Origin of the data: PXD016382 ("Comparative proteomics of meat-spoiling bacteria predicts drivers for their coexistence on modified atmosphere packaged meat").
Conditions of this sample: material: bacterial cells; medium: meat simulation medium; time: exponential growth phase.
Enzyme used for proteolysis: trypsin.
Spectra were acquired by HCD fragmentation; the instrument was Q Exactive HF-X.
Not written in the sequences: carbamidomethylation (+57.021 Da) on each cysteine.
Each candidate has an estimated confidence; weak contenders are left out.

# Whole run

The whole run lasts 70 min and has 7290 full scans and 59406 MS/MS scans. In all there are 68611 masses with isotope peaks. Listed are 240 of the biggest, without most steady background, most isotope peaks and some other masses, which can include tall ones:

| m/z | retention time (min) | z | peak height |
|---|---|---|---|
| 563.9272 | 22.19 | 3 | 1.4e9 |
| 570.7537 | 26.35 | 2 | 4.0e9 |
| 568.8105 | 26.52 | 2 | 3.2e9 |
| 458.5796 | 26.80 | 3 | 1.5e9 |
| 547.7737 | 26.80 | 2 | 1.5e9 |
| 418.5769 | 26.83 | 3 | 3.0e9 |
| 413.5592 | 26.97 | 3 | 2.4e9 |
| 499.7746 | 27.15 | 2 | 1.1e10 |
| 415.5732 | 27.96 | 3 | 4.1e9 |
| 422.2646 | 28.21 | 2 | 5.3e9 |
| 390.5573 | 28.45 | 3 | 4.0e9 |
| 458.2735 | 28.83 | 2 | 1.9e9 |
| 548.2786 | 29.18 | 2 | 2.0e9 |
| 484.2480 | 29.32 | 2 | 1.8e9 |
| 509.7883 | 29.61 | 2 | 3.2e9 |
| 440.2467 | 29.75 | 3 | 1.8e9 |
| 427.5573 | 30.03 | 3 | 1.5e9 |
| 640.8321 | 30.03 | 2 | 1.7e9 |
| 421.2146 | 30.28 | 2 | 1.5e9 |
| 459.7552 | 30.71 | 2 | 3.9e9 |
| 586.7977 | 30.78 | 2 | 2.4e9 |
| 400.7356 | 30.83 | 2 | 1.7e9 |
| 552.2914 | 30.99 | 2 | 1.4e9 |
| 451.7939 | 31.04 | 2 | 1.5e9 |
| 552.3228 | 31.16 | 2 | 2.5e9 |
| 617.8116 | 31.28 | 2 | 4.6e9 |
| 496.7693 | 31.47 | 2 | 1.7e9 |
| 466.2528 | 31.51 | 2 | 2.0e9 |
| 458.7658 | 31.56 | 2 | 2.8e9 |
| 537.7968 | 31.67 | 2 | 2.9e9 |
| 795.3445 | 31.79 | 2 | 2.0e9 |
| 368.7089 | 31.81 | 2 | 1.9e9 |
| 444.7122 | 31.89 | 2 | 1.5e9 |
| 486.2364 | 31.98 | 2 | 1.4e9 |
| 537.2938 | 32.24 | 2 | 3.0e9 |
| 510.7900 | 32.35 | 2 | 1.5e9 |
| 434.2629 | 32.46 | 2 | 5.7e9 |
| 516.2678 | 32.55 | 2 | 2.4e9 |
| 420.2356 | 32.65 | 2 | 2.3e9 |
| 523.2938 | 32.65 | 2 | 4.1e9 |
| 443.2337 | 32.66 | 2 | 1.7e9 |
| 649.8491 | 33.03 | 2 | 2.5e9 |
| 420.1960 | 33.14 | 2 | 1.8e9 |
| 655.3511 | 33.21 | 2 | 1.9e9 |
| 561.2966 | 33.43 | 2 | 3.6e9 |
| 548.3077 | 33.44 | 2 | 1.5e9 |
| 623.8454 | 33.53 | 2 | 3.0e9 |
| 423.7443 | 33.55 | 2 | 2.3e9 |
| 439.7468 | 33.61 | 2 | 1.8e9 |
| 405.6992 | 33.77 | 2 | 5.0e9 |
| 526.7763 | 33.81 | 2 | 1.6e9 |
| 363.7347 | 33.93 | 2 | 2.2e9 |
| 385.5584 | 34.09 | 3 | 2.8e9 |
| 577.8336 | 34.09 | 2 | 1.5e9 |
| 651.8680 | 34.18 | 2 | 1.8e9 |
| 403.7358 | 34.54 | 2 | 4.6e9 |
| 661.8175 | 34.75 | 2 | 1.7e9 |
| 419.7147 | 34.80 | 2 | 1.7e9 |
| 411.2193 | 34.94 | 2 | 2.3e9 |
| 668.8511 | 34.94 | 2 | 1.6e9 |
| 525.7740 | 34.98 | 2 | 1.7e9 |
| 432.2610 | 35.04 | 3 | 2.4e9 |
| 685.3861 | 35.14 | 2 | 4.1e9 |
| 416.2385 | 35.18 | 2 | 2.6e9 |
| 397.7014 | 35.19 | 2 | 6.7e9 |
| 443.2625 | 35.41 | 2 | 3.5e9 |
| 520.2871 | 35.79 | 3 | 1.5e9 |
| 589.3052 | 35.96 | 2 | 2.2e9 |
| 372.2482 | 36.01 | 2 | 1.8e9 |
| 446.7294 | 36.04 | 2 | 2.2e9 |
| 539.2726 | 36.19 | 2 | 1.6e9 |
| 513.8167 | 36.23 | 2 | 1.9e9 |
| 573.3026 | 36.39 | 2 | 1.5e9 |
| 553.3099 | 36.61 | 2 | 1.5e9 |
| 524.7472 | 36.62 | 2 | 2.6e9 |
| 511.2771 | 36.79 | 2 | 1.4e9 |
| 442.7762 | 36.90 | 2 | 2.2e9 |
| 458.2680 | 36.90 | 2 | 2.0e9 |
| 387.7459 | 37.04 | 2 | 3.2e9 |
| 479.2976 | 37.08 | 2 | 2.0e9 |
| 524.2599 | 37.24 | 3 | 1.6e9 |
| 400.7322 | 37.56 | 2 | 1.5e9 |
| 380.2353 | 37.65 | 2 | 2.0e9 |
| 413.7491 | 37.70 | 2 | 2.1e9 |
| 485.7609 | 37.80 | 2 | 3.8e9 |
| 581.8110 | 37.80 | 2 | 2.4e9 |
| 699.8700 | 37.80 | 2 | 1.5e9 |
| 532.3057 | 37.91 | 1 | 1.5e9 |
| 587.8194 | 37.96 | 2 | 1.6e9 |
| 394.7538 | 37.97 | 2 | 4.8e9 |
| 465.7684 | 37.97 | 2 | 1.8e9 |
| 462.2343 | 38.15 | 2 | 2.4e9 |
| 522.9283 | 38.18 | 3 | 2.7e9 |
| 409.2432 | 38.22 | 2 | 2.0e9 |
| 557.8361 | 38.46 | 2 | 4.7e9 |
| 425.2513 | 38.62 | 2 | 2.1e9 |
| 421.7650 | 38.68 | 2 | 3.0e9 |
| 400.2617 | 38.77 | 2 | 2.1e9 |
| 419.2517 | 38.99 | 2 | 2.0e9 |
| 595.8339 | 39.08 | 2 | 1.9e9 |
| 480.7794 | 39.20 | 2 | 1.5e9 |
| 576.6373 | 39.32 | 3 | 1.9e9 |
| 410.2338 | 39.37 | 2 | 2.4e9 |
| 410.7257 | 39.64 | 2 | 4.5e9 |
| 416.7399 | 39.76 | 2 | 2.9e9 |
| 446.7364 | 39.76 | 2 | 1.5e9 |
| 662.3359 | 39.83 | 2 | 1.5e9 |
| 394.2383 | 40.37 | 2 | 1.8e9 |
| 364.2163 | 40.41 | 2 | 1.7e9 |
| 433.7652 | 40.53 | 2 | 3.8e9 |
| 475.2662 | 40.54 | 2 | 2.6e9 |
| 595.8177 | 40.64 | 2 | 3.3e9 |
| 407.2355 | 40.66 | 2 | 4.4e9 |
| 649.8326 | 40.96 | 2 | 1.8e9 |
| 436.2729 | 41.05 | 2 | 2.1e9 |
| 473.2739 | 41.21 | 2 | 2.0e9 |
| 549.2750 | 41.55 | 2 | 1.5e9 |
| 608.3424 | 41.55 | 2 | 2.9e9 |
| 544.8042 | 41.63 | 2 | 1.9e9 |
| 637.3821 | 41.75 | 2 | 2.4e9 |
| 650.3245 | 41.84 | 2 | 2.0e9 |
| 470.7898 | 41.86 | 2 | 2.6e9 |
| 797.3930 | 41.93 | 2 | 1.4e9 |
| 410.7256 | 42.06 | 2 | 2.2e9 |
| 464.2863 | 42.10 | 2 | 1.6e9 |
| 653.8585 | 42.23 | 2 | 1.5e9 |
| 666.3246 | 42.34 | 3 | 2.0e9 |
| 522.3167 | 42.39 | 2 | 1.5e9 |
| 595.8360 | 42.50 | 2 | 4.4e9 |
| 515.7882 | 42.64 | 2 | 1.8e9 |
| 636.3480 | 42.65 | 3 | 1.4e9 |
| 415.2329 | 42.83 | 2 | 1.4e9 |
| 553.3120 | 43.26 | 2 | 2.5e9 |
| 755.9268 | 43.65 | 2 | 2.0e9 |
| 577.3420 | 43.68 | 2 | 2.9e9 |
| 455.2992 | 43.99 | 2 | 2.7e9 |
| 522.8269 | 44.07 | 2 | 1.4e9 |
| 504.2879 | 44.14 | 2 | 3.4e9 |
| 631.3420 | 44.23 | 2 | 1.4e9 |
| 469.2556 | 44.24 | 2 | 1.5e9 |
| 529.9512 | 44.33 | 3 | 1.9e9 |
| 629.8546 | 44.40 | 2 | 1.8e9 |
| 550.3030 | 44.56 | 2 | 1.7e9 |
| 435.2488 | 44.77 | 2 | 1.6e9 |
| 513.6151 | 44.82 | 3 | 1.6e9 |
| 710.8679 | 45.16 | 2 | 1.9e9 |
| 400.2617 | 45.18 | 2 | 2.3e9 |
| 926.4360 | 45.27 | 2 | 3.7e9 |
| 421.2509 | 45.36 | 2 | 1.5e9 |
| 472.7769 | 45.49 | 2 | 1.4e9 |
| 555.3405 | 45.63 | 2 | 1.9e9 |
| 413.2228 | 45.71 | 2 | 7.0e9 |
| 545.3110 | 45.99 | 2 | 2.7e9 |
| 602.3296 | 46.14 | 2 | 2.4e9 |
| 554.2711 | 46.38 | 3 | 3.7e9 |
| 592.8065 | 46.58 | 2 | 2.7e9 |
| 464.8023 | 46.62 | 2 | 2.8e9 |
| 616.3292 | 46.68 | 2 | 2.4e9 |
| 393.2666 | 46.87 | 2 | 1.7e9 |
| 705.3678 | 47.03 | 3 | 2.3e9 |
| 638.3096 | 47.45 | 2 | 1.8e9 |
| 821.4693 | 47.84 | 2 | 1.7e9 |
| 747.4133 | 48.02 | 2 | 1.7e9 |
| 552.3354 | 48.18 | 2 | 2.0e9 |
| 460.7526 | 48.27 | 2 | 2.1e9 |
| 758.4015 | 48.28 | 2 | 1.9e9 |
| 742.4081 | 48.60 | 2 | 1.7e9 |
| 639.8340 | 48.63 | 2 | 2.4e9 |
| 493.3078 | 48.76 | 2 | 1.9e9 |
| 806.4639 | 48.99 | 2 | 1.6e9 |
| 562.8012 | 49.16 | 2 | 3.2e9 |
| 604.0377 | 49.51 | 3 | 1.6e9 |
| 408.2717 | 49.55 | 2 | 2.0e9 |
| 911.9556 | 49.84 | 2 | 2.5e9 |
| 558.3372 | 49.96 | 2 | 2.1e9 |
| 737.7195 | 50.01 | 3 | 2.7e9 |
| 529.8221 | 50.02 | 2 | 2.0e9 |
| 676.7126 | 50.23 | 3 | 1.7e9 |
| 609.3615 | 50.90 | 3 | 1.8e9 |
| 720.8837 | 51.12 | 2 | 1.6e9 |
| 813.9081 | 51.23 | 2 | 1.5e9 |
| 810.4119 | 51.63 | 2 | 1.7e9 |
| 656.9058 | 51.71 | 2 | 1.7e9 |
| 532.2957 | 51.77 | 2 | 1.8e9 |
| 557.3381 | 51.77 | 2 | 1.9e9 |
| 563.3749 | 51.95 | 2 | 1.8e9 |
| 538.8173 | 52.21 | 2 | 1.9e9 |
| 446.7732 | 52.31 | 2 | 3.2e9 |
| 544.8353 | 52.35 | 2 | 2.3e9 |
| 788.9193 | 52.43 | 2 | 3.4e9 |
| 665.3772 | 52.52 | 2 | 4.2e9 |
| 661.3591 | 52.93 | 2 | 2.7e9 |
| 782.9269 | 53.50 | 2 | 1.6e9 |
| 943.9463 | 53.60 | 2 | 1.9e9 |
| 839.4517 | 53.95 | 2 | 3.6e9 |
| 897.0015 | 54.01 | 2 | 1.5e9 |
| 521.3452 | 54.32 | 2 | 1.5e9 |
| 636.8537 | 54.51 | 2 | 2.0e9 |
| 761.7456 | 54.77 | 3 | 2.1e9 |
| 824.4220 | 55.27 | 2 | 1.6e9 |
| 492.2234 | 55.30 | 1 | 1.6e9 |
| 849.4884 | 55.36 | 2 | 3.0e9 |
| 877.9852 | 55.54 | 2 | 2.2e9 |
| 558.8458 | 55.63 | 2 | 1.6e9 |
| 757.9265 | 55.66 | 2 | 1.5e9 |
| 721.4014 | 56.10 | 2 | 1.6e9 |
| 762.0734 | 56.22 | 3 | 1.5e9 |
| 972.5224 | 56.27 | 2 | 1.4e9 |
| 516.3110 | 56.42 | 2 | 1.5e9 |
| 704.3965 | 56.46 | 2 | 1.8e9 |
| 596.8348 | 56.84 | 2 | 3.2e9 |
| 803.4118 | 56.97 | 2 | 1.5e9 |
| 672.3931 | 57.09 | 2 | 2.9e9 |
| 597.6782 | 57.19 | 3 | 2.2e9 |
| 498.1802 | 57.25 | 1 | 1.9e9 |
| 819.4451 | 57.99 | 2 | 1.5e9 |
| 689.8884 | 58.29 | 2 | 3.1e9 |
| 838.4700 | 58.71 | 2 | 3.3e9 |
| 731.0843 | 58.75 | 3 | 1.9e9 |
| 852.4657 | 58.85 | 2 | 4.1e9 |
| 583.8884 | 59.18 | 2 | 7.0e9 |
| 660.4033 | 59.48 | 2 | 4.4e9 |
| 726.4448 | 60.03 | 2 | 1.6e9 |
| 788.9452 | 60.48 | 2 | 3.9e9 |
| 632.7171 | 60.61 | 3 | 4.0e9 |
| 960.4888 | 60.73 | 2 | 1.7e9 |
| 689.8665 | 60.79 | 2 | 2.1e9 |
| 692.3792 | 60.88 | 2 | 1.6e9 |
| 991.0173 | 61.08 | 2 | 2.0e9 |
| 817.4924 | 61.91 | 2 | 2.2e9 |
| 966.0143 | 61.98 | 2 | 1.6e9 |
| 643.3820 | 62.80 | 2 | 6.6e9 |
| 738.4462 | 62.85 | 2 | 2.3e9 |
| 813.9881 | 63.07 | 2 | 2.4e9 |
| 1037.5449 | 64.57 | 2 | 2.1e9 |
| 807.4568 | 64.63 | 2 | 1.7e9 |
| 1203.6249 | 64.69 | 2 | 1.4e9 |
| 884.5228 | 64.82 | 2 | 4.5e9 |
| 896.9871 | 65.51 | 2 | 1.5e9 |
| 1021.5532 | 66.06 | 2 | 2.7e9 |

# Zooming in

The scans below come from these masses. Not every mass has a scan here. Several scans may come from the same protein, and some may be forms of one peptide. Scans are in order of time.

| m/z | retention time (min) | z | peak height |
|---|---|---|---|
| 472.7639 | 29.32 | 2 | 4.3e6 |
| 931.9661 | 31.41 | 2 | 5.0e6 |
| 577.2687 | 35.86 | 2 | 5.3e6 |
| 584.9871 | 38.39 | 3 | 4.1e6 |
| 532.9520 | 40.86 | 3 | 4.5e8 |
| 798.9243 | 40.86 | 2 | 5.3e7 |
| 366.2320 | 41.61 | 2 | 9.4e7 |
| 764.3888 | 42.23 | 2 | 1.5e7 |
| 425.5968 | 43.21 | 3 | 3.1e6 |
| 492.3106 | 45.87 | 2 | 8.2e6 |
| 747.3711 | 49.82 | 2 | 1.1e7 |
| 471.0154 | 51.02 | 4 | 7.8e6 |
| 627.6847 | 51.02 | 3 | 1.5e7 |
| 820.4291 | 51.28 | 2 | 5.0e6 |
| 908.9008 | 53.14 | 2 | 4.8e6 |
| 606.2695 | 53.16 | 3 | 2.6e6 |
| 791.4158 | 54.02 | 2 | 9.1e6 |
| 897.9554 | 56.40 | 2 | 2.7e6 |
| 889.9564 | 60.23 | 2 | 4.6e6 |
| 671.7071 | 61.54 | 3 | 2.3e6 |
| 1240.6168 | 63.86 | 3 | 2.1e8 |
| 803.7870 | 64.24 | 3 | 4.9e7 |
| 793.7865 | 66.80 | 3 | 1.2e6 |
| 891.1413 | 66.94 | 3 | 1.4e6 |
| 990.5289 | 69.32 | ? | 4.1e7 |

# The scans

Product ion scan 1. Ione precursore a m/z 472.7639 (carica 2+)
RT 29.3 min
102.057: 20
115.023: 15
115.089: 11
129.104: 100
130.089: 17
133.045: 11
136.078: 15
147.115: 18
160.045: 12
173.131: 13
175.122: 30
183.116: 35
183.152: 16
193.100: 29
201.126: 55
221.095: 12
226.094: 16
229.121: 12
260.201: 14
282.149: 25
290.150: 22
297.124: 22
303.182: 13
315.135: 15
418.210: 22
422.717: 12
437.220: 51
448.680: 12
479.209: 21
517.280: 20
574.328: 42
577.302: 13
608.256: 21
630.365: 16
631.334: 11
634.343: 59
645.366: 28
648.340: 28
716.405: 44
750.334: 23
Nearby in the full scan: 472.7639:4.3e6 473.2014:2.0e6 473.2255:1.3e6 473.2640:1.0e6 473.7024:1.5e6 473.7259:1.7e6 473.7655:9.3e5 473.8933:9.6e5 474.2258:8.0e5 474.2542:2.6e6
Fragment matches: [(102.057, "a1"), (129.104, "y1-H2O"), (130.089, "y1-NH3"), (147.115, "y1"), (201.126, "a2"), (229.121, "b2"), (260.201, "y2"), (282.149, "b3-H2O"), (315.135, "internal-AQD"), (574.328, "y5"), (645.366, "y6"), (716.405, "y7")]
Proposed peptide: EVAAAQDIK, 99%
Protein: Dihydrolipoamide acetyltransferase component of pyruvate dehydrogenase complex (pdhC, A0A2X0S2Z0)

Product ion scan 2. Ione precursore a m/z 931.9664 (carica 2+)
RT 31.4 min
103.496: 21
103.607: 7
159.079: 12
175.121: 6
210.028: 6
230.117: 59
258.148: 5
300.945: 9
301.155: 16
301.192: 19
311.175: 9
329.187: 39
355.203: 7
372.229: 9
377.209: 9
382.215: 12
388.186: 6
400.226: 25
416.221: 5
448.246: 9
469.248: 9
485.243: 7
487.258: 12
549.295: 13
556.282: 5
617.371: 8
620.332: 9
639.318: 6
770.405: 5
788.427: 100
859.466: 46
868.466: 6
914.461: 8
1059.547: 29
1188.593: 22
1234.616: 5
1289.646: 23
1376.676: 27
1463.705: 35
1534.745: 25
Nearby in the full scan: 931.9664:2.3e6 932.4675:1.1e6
Fragment matches: [(159.079, "b2"), (230.117, "b3"), (258.148, "y2-H2O"), (301.192, "a4"), (311.175, "b4-H2O"), (329.187, "b4"), (372.229, "a5"), (377.209, "y3"), (382.215, "b5-H2O"), (400.226, "b5"), (448.246, "y4"), (469.248, "b6-H2O"), (487.258, "b6"), (549.295, "y5"), (556.282, "b7-H2O"), (620.332, "y6"), (788.427, "y8"), (859.466, "y9"), (1059.547, "y11"), (1188.593, "y12"), (1289.646, "y13"), (1376.676, "y14"), (1463.705, "y15"), (1534.745, "y16")]
Proposed peptide: SAAVASSTEEAAPAATATEK, 99%
Protein: Dihydrolipoamide acetyltransferase component of pyruvate dehydrogenase complex (pdhC, A0A2X0S2Z0)

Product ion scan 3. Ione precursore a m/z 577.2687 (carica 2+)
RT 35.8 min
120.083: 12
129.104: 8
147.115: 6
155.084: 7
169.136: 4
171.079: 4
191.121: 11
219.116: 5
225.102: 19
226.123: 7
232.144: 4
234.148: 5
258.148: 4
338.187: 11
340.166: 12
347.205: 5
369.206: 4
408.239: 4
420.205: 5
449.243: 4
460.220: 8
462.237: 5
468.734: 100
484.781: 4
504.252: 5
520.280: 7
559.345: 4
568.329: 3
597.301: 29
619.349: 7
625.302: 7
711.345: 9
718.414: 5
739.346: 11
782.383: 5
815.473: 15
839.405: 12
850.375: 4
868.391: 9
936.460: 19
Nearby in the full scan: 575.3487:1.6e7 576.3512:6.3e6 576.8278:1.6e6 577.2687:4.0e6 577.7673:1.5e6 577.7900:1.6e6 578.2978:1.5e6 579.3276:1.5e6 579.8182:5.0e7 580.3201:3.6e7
Fragment matches: [(258.148, "a3"), (347.205, "y3"), (462.237, "y4"), (625.302, "y5"), (739.346, "y6"), (850.375, "y7-H2O"), (868.391, "y7")]
Proposed peptide: N[Deamidated]GLENYDTAR, 90%
Protein: Deoxyribodipyrimidine photo-lyase (CNY62_02955, A0A1D2L5Q7)

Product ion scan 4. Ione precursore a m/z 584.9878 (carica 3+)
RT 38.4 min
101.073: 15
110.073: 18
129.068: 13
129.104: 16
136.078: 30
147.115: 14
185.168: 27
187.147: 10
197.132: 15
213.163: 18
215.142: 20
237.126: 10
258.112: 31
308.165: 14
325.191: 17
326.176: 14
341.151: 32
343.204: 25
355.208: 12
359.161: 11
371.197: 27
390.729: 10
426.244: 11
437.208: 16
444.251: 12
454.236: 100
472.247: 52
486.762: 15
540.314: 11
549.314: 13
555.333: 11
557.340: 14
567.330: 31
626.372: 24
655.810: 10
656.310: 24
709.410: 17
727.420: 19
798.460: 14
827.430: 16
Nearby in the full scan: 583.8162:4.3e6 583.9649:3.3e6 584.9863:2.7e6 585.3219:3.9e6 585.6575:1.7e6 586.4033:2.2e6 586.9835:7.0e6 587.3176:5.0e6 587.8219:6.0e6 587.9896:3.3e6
Fragment matches: [(101.073, "Imm-Q"), (110.073, "Imm-H"), (129.104, "y1-H2O"), (147.115, "y1"), (355.208, "b7-H2O++"), (390.729, "b8-H2O++"), (555.333, "b5"), (626.372, "b6"), (709.410, "b7-H2O"), (727.420, "b7"), (798.460, "b8"), (827.430, "y7")]
Proposed peptide: RIIDGATAQNAMNHIK, 90%
Protein: Dihydrolipoamide acetyltransferase component of pyruvate dehydrogenase complex (pdhC, A0A2X0S2Z0)

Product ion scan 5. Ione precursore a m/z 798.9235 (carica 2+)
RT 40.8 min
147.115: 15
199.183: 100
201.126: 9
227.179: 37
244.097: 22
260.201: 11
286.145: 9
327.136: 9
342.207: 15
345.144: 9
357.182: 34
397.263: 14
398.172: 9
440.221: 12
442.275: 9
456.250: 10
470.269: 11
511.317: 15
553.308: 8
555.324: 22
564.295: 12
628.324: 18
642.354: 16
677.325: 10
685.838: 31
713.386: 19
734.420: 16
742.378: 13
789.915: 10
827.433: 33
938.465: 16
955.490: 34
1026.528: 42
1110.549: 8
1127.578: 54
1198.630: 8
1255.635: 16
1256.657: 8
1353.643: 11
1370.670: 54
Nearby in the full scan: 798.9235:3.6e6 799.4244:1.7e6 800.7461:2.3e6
Relative to scan 4, the neutral mass is about 156.11 Da lighter. Shared peaks include that scan's y1 and y7. Moved by the same mass: scan 4's b6 to 470.269 (b5 here), b8 to 642.354 (b7 here).
Fragment matches: [(147.115, "y1"), (199.183, "a2"), (227.179, "b2"), (244.097, "internal-DGA"), (260.201, "y2"), (286.145, "internal-IDG"), (342.207, "b3"), (345.144, "internal-DGAT"), (357.182, "internal-IDGA"), (397.263, "y3"), (442.275, "a5"), (470.269, "b5"), (553.308, "b6-H2O"), (564.295, "y10++"), (628.324, "y12++"), (642.354, "b7"), (677.325, "y13-NH3++"), (685.838, "y13++"), (713.386, "y6"), (742.378, "y14++"), (789.915, "precursor-H2O++"), (827.433, "y7"), (938.465, "b10-NH3"), (955.490, "b10"), (1026.528, "y9"), (1110.549, "y10-NH3"), (1127.578, "y10"), (1198.630, "y11"), (1255.635, "y12"), (1353.643, "y13-NH3"), (1370.670, "y13")]
Proposed peptide: IIDGATAQNAMNHIK, 99%
Protein: Dihydrolipoamide acetyltransferase component of pyruvate dehydrogenase complex (pdhC, A0A2X0S2Z0)

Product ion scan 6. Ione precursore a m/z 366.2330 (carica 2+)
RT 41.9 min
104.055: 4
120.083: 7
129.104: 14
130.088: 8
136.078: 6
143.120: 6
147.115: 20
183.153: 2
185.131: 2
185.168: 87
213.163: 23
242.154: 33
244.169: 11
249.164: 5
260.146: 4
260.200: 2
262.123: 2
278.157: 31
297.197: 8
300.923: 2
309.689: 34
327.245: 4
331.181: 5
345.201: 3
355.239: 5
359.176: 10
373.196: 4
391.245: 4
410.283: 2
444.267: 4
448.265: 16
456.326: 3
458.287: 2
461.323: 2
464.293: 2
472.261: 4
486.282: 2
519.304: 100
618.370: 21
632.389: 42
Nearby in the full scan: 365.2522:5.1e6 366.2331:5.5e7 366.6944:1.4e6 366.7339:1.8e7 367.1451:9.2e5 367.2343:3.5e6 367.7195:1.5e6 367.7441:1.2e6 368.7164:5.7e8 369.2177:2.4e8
Fragment matches: [(104.055, "Imm-M"), (129.104, "y1-H2O"), (130.088, "y1-NH3"), (147.115, "y1"), (185.131, "internal-LA"), (185.168, "a2"), (213.163, "b2"), (242.154, "internal-LAG"), (260.146, "y2-H2O"), (278.157, "y2"), (355.239, "internal-LAGL"), (373.196, "internal-AGLM"), (391.245, "y3"), (448.265, "y4"), (519.304, "y5"), (632.389, "y6")]
Proposed peptide: VLAGLMK, 99%
Protein: Malonyl CoA-acyl carrier protein transacylase (fabD, A0A1D2KXC7)

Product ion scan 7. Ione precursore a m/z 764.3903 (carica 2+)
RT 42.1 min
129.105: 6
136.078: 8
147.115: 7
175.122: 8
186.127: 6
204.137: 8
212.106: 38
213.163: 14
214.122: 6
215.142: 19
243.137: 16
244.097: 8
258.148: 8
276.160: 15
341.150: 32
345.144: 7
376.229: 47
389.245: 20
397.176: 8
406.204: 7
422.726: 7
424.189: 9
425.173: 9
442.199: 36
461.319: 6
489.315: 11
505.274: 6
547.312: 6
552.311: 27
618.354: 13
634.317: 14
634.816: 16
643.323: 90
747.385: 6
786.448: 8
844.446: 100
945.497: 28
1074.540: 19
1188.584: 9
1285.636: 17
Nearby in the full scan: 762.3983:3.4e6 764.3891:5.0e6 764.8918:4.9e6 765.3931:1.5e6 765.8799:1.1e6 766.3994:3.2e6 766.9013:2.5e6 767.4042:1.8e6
Fragment matches: [(175.122, "y1"), (212.106, "internal-PN"), (213.163, "internal-VL"), (215.142, "a2"), (243.137, "b2"), (244.097, "internal-NE"), (341.150, "internal-EPN"), (345.144, "internal-NET"), (422.726, "y7++"), (442.199, "internal-PNET"), (547.312, "y4"), (618.354, "y5"), (634.317, "y11-H2O++"), (634.816, "y11-NH3++"), (643.323, "y11++"), (747.385, "y6"), (844.446, "y7"), (945.497, "y8"), (1074.540, "y9"), (1188.584, "y10"), (1285.636, "y11")]
Proposed peptide: LEPNETPEACVLR, 99%
Protein: 8-oxo-dGTP diphosphatase (BTBSAS_10069, A0A1D2LEI1)

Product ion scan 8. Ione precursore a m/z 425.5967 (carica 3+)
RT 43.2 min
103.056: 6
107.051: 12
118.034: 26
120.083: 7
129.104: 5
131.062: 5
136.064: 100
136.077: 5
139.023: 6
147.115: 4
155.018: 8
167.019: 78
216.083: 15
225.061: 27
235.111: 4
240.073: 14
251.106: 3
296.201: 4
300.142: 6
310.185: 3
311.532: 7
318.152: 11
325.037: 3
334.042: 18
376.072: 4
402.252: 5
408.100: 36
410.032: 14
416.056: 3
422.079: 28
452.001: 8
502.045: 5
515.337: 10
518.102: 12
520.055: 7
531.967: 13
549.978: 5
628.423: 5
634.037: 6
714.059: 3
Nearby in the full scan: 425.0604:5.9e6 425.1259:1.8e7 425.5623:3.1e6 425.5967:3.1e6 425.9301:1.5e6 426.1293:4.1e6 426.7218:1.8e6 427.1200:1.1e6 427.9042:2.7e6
Fragment matches: [(136.077, "Imm-Y"), (402.252, "y3"), (515.337, "y4"), (628.423, "y5")]
Proposed peptide: YKNQILLLNR, 90%
Protein: 8-oxo-dGTP diphosphatase (BTBSAS_10069, A0A1D2LEI1)

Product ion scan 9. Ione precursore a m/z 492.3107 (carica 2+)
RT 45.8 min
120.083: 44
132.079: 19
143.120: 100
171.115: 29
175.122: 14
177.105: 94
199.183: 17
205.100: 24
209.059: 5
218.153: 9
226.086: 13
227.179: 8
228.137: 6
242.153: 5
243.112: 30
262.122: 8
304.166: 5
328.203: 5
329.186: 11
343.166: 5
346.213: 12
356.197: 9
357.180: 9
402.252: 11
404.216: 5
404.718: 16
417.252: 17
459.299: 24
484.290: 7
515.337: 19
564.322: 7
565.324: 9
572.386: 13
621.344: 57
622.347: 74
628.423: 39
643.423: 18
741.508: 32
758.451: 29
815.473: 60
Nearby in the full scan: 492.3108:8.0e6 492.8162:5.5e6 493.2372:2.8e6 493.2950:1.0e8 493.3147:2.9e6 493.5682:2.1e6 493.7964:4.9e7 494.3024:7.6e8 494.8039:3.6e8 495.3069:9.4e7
Against scan 8, this peptide measures about 291.16 Da lighter. The peaks in common include that scan's y3, y4 and y5.
Fragment matches: [(175.122, "y1"), (226.086, "b2-NH3"), (243.112, "b2"), (328.203, "a3"), (356.197, "b3"), (402.252, "y3"), (515.337, "y4"), (628.423, "y5"), (741.508, "y6")]
Proposed peptide: NQILLLNR, 99%
Protein: 8-oxo-dGTP diphosphatase (BTBSAS_10069, A0A1D2LEI1)
Another precursor seems to contribute: GLGDAILQAK [z=2] - b2 171.115, y2 218.153, b3 228.137, b4 343.166, y3 346.213, y4 459.299, y5 572.386, y6 643.423, y7 758.451, y8 815.473

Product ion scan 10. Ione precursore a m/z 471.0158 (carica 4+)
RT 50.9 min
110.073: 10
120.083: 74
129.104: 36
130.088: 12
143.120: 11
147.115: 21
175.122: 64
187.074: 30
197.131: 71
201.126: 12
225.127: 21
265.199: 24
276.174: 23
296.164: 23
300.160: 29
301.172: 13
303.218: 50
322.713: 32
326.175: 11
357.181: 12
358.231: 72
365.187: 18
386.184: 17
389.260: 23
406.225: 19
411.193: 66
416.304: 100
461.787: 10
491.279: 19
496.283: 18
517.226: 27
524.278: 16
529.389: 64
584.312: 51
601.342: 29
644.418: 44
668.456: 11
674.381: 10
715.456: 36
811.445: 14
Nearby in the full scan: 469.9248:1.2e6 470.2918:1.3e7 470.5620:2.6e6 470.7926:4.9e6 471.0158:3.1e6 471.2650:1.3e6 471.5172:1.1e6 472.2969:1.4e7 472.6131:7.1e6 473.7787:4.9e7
Fragment matches: [(110.073, "Imm-H"), (120.083, "Imm-F"), (129.104, "y1-H2O"), (130.088, "y1-NH3"), (147.115, "y1"), (276.174, "b2"), (300.160, "internal-IGE"), (301.172, "b5++"), (326.175, "internal-LPD"), (357.181, "internal-IGEG"), (389.260, "b3"), (406.225, "y7++"), (491.279, "y9++"), (584.312, "y11++"), (601.342, "b5"), (674.381, "y6"), (811.445, "y7")]
Proposed peptide: FKLPDIGEGIHEGEIVK, 99%
Protein: Dihydrolipoamide acetyltransferase component of pyruvate dehydrogenase complex (pdhC, A0A2X0S2Z0)

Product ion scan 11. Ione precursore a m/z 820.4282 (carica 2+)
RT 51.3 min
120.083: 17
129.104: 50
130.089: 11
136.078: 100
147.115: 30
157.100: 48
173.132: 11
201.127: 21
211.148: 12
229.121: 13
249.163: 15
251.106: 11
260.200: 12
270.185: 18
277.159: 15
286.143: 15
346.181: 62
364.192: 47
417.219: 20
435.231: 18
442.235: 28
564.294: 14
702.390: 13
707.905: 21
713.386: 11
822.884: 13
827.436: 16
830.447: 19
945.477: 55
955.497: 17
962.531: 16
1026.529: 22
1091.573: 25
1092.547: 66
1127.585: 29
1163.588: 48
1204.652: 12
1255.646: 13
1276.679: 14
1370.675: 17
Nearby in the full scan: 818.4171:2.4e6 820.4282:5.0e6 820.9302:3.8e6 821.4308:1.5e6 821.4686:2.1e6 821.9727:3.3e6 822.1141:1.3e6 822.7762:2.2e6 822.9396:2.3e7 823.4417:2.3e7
Relative to scan 5, this peptide measures about 43.01 Da heavier. Shared peaks include that scan's y2, y6, y7, y9, y10, y10++, y12 and y13. Moved by the same mass: that scan's b2 to 270.185.
Fragment matches: [(129.104, "a1"), (130.089, "y1-NH3"), (147.115, "y1"), (157.100, "b1"), (260.200, "y2"), (270.185, "b2"), (286.143, "internal-IDG"), (442.235, "b4"), (564.294, "y10++"), (713.386, "y6"), (827.436, "y7"), (955.497, "y8"), (1026.529, "y9"), (1127.585, "y10"), (1255.646, "y12"), (1370.675, "y13")]
Proposed peptide: [Carbamyl]-IIDGATAQNAMNHIK, 85%
Protein: Dihydrolipoamide acetyltransferase component of pyruvate dehydrogenase complex (pdhC, A0A2X0S2Z0)

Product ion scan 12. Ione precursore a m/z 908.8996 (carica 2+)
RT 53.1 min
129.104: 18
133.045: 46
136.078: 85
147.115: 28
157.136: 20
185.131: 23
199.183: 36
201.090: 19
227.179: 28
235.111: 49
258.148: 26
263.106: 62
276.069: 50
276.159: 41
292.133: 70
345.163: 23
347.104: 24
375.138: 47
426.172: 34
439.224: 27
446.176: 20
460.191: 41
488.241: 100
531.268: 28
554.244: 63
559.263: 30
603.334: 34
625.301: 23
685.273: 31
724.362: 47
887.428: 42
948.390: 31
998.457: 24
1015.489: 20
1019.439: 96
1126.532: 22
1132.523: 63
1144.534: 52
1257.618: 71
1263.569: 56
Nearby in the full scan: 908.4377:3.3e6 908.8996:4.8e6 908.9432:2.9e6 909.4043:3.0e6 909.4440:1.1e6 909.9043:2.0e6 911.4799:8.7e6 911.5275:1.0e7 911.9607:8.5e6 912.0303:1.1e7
Fragment matches: [(129.104, "y1-H2O"), (133.045, "Imm-C(cam)"), (136.078, "Imm-Y"), (147.115, "y1"), (157.136, "internal-IA-CO"), (185.131, "internal-IA"), (235.111, "a2"), (258.148, "y2-H2O"), (263.106, "b2"), (276.159, "y2"), (292.133, "internal-YQ"), (345.163, "internal-IAC"), (426.172, "b3"), (488.241, "y4"), (625.301, "y5"), (685.273, "b5"), (1019.439, "y8"), (1132.523, "y9"), (1263.569, "y10")]
Proposed peptide: DFYQMIACYHPDEK, 99%
Protein: Deoxyribodipyrimidine photo-lyase (CNY62_02955, A0A1D2L5Q7)

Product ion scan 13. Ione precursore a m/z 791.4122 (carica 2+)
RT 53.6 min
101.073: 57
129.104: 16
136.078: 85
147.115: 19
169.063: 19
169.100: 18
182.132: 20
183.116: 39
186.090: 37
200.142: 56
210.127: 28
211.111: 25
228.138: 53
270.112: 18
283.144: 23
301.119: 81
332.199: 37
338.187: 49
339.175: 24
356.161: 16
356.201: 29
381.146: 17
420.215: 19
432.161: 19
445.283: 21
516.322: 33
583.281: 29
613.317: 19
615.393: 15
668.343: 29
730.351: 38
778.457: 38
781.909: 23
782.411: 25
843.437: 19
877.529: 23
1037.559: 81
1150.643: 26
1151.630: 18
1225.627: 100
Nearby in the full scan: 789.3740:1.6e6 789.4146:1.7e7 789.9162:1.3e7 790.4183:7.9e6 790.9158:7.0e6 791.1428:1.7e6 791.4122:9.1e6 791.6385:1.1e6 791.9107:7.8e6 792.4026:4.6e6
Fragment matches: [(101.073, "a1"), (129.104, "y1-H2O"), (136.078, "Imm-Y"), (147.115, "y1"), (200.142, "a2"), (210.127, "b2-H2O"), (211.111, "b2-NH3"), (228.138, "b2"), (270.112, "internal-PGD"), (283.144, "internal-QPG"), (338.187, "b3-H2O"), (356.201, "b3"), (420.215, "y4"), (583.281, "y5"), (613.317, "y11++"), (668.343, "y12-H2O++"), (730.351, "y6"), (781.909, "precursor-H2O++"), (782.411, "precursor-H2O++ isotope"), (843.437, "y7"), (1225.627, "y11")]
Proposed peptide: QVQPGDLLFYGSEK selected as M+1, 99%
Protein: Putative cell wall-associated hydrolase (BTBSAS_30131, A0A1D2KP47)

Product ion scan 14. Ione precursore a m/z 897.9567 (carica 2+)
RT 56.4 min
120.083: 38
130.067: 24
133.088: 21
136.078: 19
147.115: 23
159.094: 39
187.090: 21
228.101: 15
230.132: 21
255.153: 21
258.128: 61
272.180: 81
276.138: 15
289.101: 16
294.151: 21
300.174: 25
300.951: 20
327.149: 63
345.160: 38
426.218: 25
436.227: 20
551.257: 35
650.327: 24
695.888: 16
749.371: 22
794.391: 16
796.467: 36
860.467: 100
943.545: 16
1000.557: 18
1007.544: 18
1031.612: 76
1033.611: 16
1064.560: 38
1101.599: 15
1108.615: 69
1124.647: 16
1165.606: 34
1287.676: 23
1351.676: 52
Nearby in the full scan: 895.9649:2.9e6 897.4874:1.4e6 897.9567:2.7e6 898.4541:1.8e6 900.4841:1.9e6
Fragment matches: [(120.083, "Imm-F"), (147.115, "y1"), (159.094, "Imm-W"), (230.132, "a2"), (258.128, "b2"), (294.151, "y2"), (327.149, "b3-H2O"), (345.160, "b3"), (426.218, "b4-H2O"), (436.227, "y4"), (551.257, "y5"), (650.327, "y6"), (796.467, "y8-CH4SO"), (860.467, "y8"), (1000.557, "y10-CH4SO"), (1007.544, "y9"), (1064.560, "y10"), (1165.606, "y11"), (1287.676, "y13-CH4SO"), (1351.676, "y13")]
Proposed peptide: AWSVGETGFPIVDAAM[Oxidation]K, 99%
Protein: Deoxyribodipyrimidine photo-lyase (CNY62_02955, A0A1D2L5Q7)

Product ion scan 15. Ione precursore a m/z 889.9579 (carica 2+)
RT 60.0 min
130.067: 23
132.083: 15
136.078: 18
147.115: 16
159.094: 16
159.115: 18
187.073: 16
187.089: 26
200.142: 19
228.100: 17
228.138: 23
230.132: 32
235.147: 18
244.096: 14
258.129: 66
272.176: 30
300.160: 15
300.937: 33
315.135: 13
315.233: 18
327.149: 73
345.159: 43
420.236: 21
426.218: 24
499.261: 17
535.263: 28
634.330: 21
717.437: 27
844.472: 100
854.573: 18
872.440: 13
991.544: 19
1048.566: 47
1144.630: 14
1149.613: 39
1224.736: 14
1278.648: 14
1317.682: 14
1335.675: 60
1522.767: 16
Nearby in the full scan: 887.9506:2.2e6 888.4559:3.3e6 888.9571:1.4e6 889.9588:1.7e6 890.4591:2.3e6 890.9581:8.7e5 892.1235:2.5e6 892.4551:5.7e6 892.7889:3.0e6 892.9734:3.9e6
Relative to scan 14, the neutral mass is about 16.00 Da lighter. Recurring here: scan 14's b2, b3 and y1. Moved by the same mass: that scan's y4 to 420.236, y5 to 535.263, y6 to 634.330, y8 to 844.472, y9 to 991.544.
Fragment matches: [(147.115, "y1"), (159.094, "Imm-W"), (187.073, "internal-GE"), (230.132, "a2"), (258.129, "b2"), (327.149, "b3-H2O"), (345.159, "b3"), (420.236, "y4"), (426.218, "b4-H2O"), (535.263, "y5"), (634.330, "y6"), (844.472, "y8"), (991.544, "y9"), (1048.566, "y10"), (1149.613, "y11"), (1278.648, "y12"), (1317.682, "y13-H2O"), (1335.675, "y13")]
Proposed peptide: AWSVGETGFPIVDAAMK, 99%
Protein: Deoxyribodipyrimidine photo-lyase (CNY62_02955, A0A1D2L5Q7)

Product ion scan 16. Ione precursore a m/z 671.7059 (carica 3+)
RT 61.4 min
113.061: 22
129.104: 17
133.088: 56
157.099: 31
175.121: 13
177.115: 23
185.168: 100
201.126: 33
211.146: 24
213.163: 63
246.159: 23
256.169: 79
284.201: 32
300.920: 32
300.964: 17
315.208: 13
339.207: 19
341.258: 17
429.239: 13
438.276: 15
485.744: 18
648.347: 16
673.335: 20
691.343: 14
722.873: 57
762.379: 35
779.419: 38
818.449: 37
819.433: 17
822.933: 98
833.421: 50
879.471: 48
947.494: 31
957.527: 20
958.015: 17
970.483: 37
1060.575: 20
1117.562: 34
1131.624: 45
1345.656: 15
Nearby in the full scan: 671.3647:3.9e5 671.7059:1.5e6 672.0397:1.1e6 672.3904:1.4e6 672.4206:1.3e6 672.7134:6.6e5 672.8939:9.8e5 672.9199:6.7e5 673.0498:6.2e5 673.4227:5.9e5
Fragment matches: [(129.104, "a2"), (157.099, "b2"), (175.121, "y1"), (201.126, "internal-LS"), (246.159, "y2"), (256.169, "b3"), (429.239, "internal-SIVE"), (438.276, "b5-H2O"), (485.744, "y9++"), (673.335, "y12++"), (691.343, "y6"), (722.873, "y13++"), (762.379, "y7"), (779.419, "y14++"), (822.933, "y15++"), (833.421, "y8"), (879.471, "y16++"), (957.527, "y18++"), (970.483, "y9"), (1117.562, "y10"), (1345.656, "y12")]
Proposed peptide: VGVLSIVEVFHAAQSTEAR, 99%
Protein: Deoxyribodipyrimidine photo-lyase (CNY62_02955, A0A1D2L5Q7)
Another precursor seems to contribute: LVALEGLAFDAPK [z=2] - b2 213.163, b3 284.201, y3 315.208, y6 648.347, y8 818.449, y9 947.494, y10 1060.575, y11 1131.624

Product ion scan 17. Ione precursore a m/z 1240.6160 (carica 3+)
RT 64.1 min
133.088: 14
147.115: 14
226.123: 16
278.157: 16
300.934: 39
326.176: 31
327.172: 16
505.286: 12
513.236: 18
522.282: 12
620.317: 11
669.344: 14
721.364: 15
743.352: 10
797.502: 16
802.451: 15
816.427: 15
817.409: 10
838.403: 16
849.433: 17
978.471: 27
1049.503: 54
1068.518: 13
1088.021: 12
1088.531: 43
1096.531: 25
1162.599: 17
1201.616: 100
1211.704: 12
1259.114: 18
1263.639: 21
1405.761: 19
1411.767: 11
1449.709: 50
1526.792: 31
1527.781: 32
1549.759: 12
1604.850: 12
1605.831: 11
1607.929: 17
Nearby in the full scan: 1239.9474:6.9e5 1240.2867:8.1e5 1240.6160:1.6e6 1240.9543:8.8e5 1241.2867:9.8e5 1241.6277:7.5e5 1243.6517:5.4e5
Fragment matches: nothing assigned
Proposed peptide: no peptide assigned

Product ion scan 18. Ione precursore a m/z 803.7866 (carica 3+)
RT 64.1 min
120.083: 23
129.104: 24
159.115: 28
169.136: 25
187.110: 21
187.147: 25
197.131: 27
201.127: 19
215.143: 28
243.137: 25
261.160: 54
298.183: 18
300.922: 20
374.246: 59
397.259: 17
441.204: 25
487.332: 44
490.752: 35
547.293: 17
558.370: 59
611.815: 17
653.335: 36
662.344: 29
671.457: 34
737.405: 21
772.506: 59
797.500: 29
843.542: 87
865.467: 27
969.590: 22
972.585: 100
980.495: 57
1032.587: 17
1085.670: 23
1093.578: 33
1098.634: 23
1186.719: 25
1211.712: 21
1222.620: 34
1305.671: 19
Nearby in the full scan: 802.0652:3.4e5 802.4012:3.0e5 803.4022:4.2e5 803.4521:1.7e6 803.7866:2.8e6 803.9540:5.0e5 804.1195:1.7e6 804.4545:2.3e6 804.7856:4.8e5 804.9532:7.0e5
Fragment matches: [(129.104, "y1-H2O"), (159.115, "a2"), (187.110, "b2"), (187.147, "internal-TL-CO"), (197.131, "internal-TL-H2O"), (201.127, "internal-VT"), (215.143, "internal-TL"), (243.137, "internal-LE"), (261.160, "y3"), (374.246, "y4"), (487.332, "y5"), (490.752, "b9++"), (547.293, "b10++"), (558.370, "y6"), (611.815, "b11++"), (653.335, "b12-H2O++"), (662.344, "b12++"), (671.457, "y7"), (737.405, "b7"), (772.506, "y8"), (843.542, "y9"), (865.467, "b8"), (972.585, "y10"), (980.495, "b9"), (1085.670, "y11"), (1093.578, "b10"), (1186.719, "y12"), (1222.620, "b11"), (1305.671, "b12-H2O")]
Proposed peptide: SVTVHNVQDLETLEATLAILGGK selected as M+1, 99%
Protein: Malonyl CoA-acyl carrier protein transacylase (fabD, A0A1D2KXC7)

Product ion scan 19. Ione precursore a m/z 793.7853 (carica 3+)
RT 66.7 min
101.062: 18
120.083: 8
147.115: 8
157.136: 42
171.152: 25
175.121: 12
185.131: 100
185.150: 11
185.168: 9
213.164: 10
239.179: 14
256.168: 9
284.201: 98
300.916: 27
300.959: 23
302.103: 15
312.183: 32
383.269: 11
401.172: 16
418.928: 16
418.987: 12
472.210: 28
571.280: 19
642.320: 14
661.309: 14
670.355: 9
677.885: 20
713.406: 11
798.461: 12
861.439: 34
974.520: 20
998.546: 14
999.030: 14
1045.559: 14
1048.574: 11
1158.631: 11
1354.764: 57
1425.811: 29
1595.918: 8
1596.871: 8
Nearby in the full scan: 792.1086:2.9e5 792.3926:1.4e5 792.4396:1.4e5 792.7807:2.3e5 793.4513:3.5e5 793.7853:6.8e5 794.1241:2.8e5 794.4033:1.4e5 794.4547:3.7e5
Fragment matches: [(120.083, "Imm-F"), (157.136, "a2"), (175.121, "y1"), (185.131, "b2"), (185.168, "internal-IV-CO"), (213.164, "internal-IV"), (284.201, "b3"), (302.103, "internal-N[Deamidated]GE"), (312.183, "y2"), (383.269, "b4"), (401.172, "internal-VN[Deamidated]GE"), (661.309, "y5"), (677.885, "y12++"), (713.406, "y13++"), (798.461, "y15++"), (861.439, "y7"), (974.520, "y8"), (998.546, "y19++"), (1045.559, "y9"), (1158.631, "y10"), (1354.764, "y12"), (1425.811, "y13"), (1595.918, "y15")]
Proposed peptide: AIVVN[Deamidated]GEVAVAPVIALSLSFDHR selected as M+1, 90%
Protein: Dihydrolipoamide acetyltransferase component of pyruvate dehydrogenase complex (pdhC, A0A2X0S2Z0)

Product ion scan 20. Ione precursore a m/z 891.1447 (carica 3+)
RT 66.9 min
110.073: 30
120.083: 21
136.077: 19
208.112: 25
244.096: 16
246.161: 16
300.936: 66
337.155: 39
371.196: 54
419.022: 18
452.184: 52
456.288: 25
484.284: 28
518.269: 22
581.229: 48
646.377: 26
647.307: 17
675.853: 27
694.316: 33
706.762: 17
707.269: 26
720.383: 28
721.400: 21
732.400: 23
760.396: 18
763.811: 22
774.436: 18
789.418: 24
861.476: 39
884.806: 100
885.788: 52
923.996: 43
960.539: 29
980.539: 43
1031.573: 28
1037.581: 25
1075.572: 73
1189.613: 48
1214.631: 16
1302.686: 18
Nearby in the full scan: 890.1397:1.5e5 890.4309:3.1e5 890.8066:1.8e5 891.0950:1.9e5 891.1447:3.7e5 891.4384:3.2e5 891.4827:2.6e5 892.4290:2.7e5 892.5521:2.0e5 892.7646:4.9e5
Fragment matches: [(110.073, "Imm-H"), (120.083, "Imm-F"), (208.112, "b2-H2O"), (244.096, "internal-QD"), (246.161, "y2"), (337.155, "b3-NH3"), (452.184, "b4-NH3"), (581.229, "b5-NH3"), (675.853, "b11-H2O++"), (694.316, "b6-NH3"), (720.383, "y13++"), (721.400, "y7"), (732.400, "b12-H2O++"), (789.418, "b13-H2O++"), (884.806, "precursor-H2O+++"), (923.996, "y16++"), (980.539, "y17++"), (1075.572, "y10"), (1189.613, "y11"), (1214.631, "b10-NH3"), (1302.686, "y12")]
Proposed peptide: QPQDELLFLFHLNPEQFAVGTAR selected as M+1, 80%; else Q[Deamidated]PQDELLFLFHLNPEQFAVGTAR, 5%
Protein: Deoxyribodipyrimidine photo-lyase (CNY62_02955, A0A1D2L5Q7)

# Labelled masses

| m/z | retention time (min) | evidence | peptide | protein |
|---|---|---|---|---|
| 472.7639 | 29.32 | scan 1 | EVAAAQDIK | pdhC |
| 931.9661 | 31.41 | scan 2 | SAAVASSTEEAAPAATATEK | pdhC |
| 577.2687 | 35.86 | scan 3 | N[Deamidated]GLENYDTAR | Deoxyribodipyrimidine photo-lyase (A0A1D2L5Q7) |
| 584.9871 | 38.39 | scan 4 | RIIDGATAQNAMNHIK | pdhC |
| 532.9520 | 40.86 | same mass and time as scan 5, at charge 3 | IIDGATAQNAMNHIK | pdhC |
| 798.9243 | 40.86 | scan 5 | IIDGATAQNAMNHIK | pdhC |
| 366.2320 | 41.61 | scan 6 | VLAGLMK | fabD |
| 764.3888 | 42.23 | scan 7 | LEPNETPEACVLR | 8-oxo-dGTP diphosphatase (A0A1D2LEI1) |
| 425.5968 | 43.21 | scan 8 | YKNQILLLNR | 8-oxo-dGTP diphosphatase (A0A1D2LEI1) |
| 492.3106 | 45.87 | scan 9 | NQILLLNR | 8-oxo-dGTP diphosphatase (A0A1D2LEI1) |
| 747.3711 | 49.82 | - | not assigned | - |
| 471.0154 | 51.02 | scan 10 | FKLPDIGEGIHEGEIVK | pdhC |
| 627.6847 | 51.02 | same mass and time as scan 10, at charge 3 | FKLPDIGEGIHEGEIVK | pdhC |
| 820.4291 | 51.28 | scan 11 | [Carbamyl]-IIDGATAQNAMNHIK | pdhC |
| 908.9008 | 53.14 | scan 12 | DFYQMIACYHPDEK | Deoxyribodipyrimidine photo-lyase (A0A1D2L5Q7) |
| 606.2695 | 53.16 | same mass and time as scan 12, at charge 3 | DFYQMIACYHPDEK | Deoxyribodipyrimidine photo-lyase (A0A1D2L5Q7) |
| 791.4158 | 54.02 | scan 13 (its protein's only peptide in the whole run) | QVQPGDLLFYGSEK selected as M+1 | Putative cell wall-associated hydrolase (A0A1D2KP47) (rests on one peptide) |
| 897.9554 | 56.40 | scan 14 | AWSVGETGFPIVDAAM[Oxidation]K | Deoxyribodipyrimidine photo-lyase (A0A1D2L5Q7) |
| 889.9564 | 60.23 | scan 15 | AWSVGETGFPIVDAAMK | Deoxyribodipyrimidine photo-lyase (A0A1D2L5Q7) |
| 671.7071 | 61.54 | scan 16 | VGVLSIVEVFHAAQSTEAR | Deoxyribodipyrimidine photo-lyase (A0A1D2L5Q7) |
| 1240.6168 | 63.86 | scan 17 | not assigned | - |
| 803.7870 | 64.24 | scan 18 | SVTVHNVQDLETLEATLAILGGK selected as M+1 | fabD |
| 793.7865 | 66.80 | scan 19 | AIVVN[Deamidated]GEVAVAPVIALSLSFDHR selected as M+1 | pdhC |
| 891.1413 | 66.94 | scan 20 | QPQDELLFLFHLNPEQFAVGTAR selected as M+1 (uncertain) | Deoxyribodipyrimidine photo-lyase (A0A1D2L5Q7) |
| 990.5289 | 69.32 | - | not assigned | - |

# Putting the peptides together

- Scans 1, 2, 4, 5, 10, 11 and 19: 6 peptides of Dihydrolipoamide acetyltransferase component of pyruvate dehydrogenase complex (pdhC, A0A2X0S2Z0). These scans cover residues 5-21, 178-197, 255-263 and 389-426 of its 439 residues.
- Scans 3, 12, 14, 15, 16 and 20: 5 peptides of Deoxyribodipyrimidine photo-lyase (CNY62_02955, A0A1D2L5Q7). These scans cover residues 27-49, 218-227, 244-262, 275-288 and 310-326 of its 460 residues.
- Scans 6 and 18: 2 peptides of Malonyl CoA-acyl carrier protein transacylase (fabD, A0A1D2KXC7). These scans cover residues 278-284 and 289-311 of its 311 residues.
- Scans 7, 8 and 9: 3 peptides of 8-oxo-dGTP diphosphatase (BTBSAS_10069, A0A1D2LEI1). These scans cover residues 11-20 and 36-48 of its 154 residues.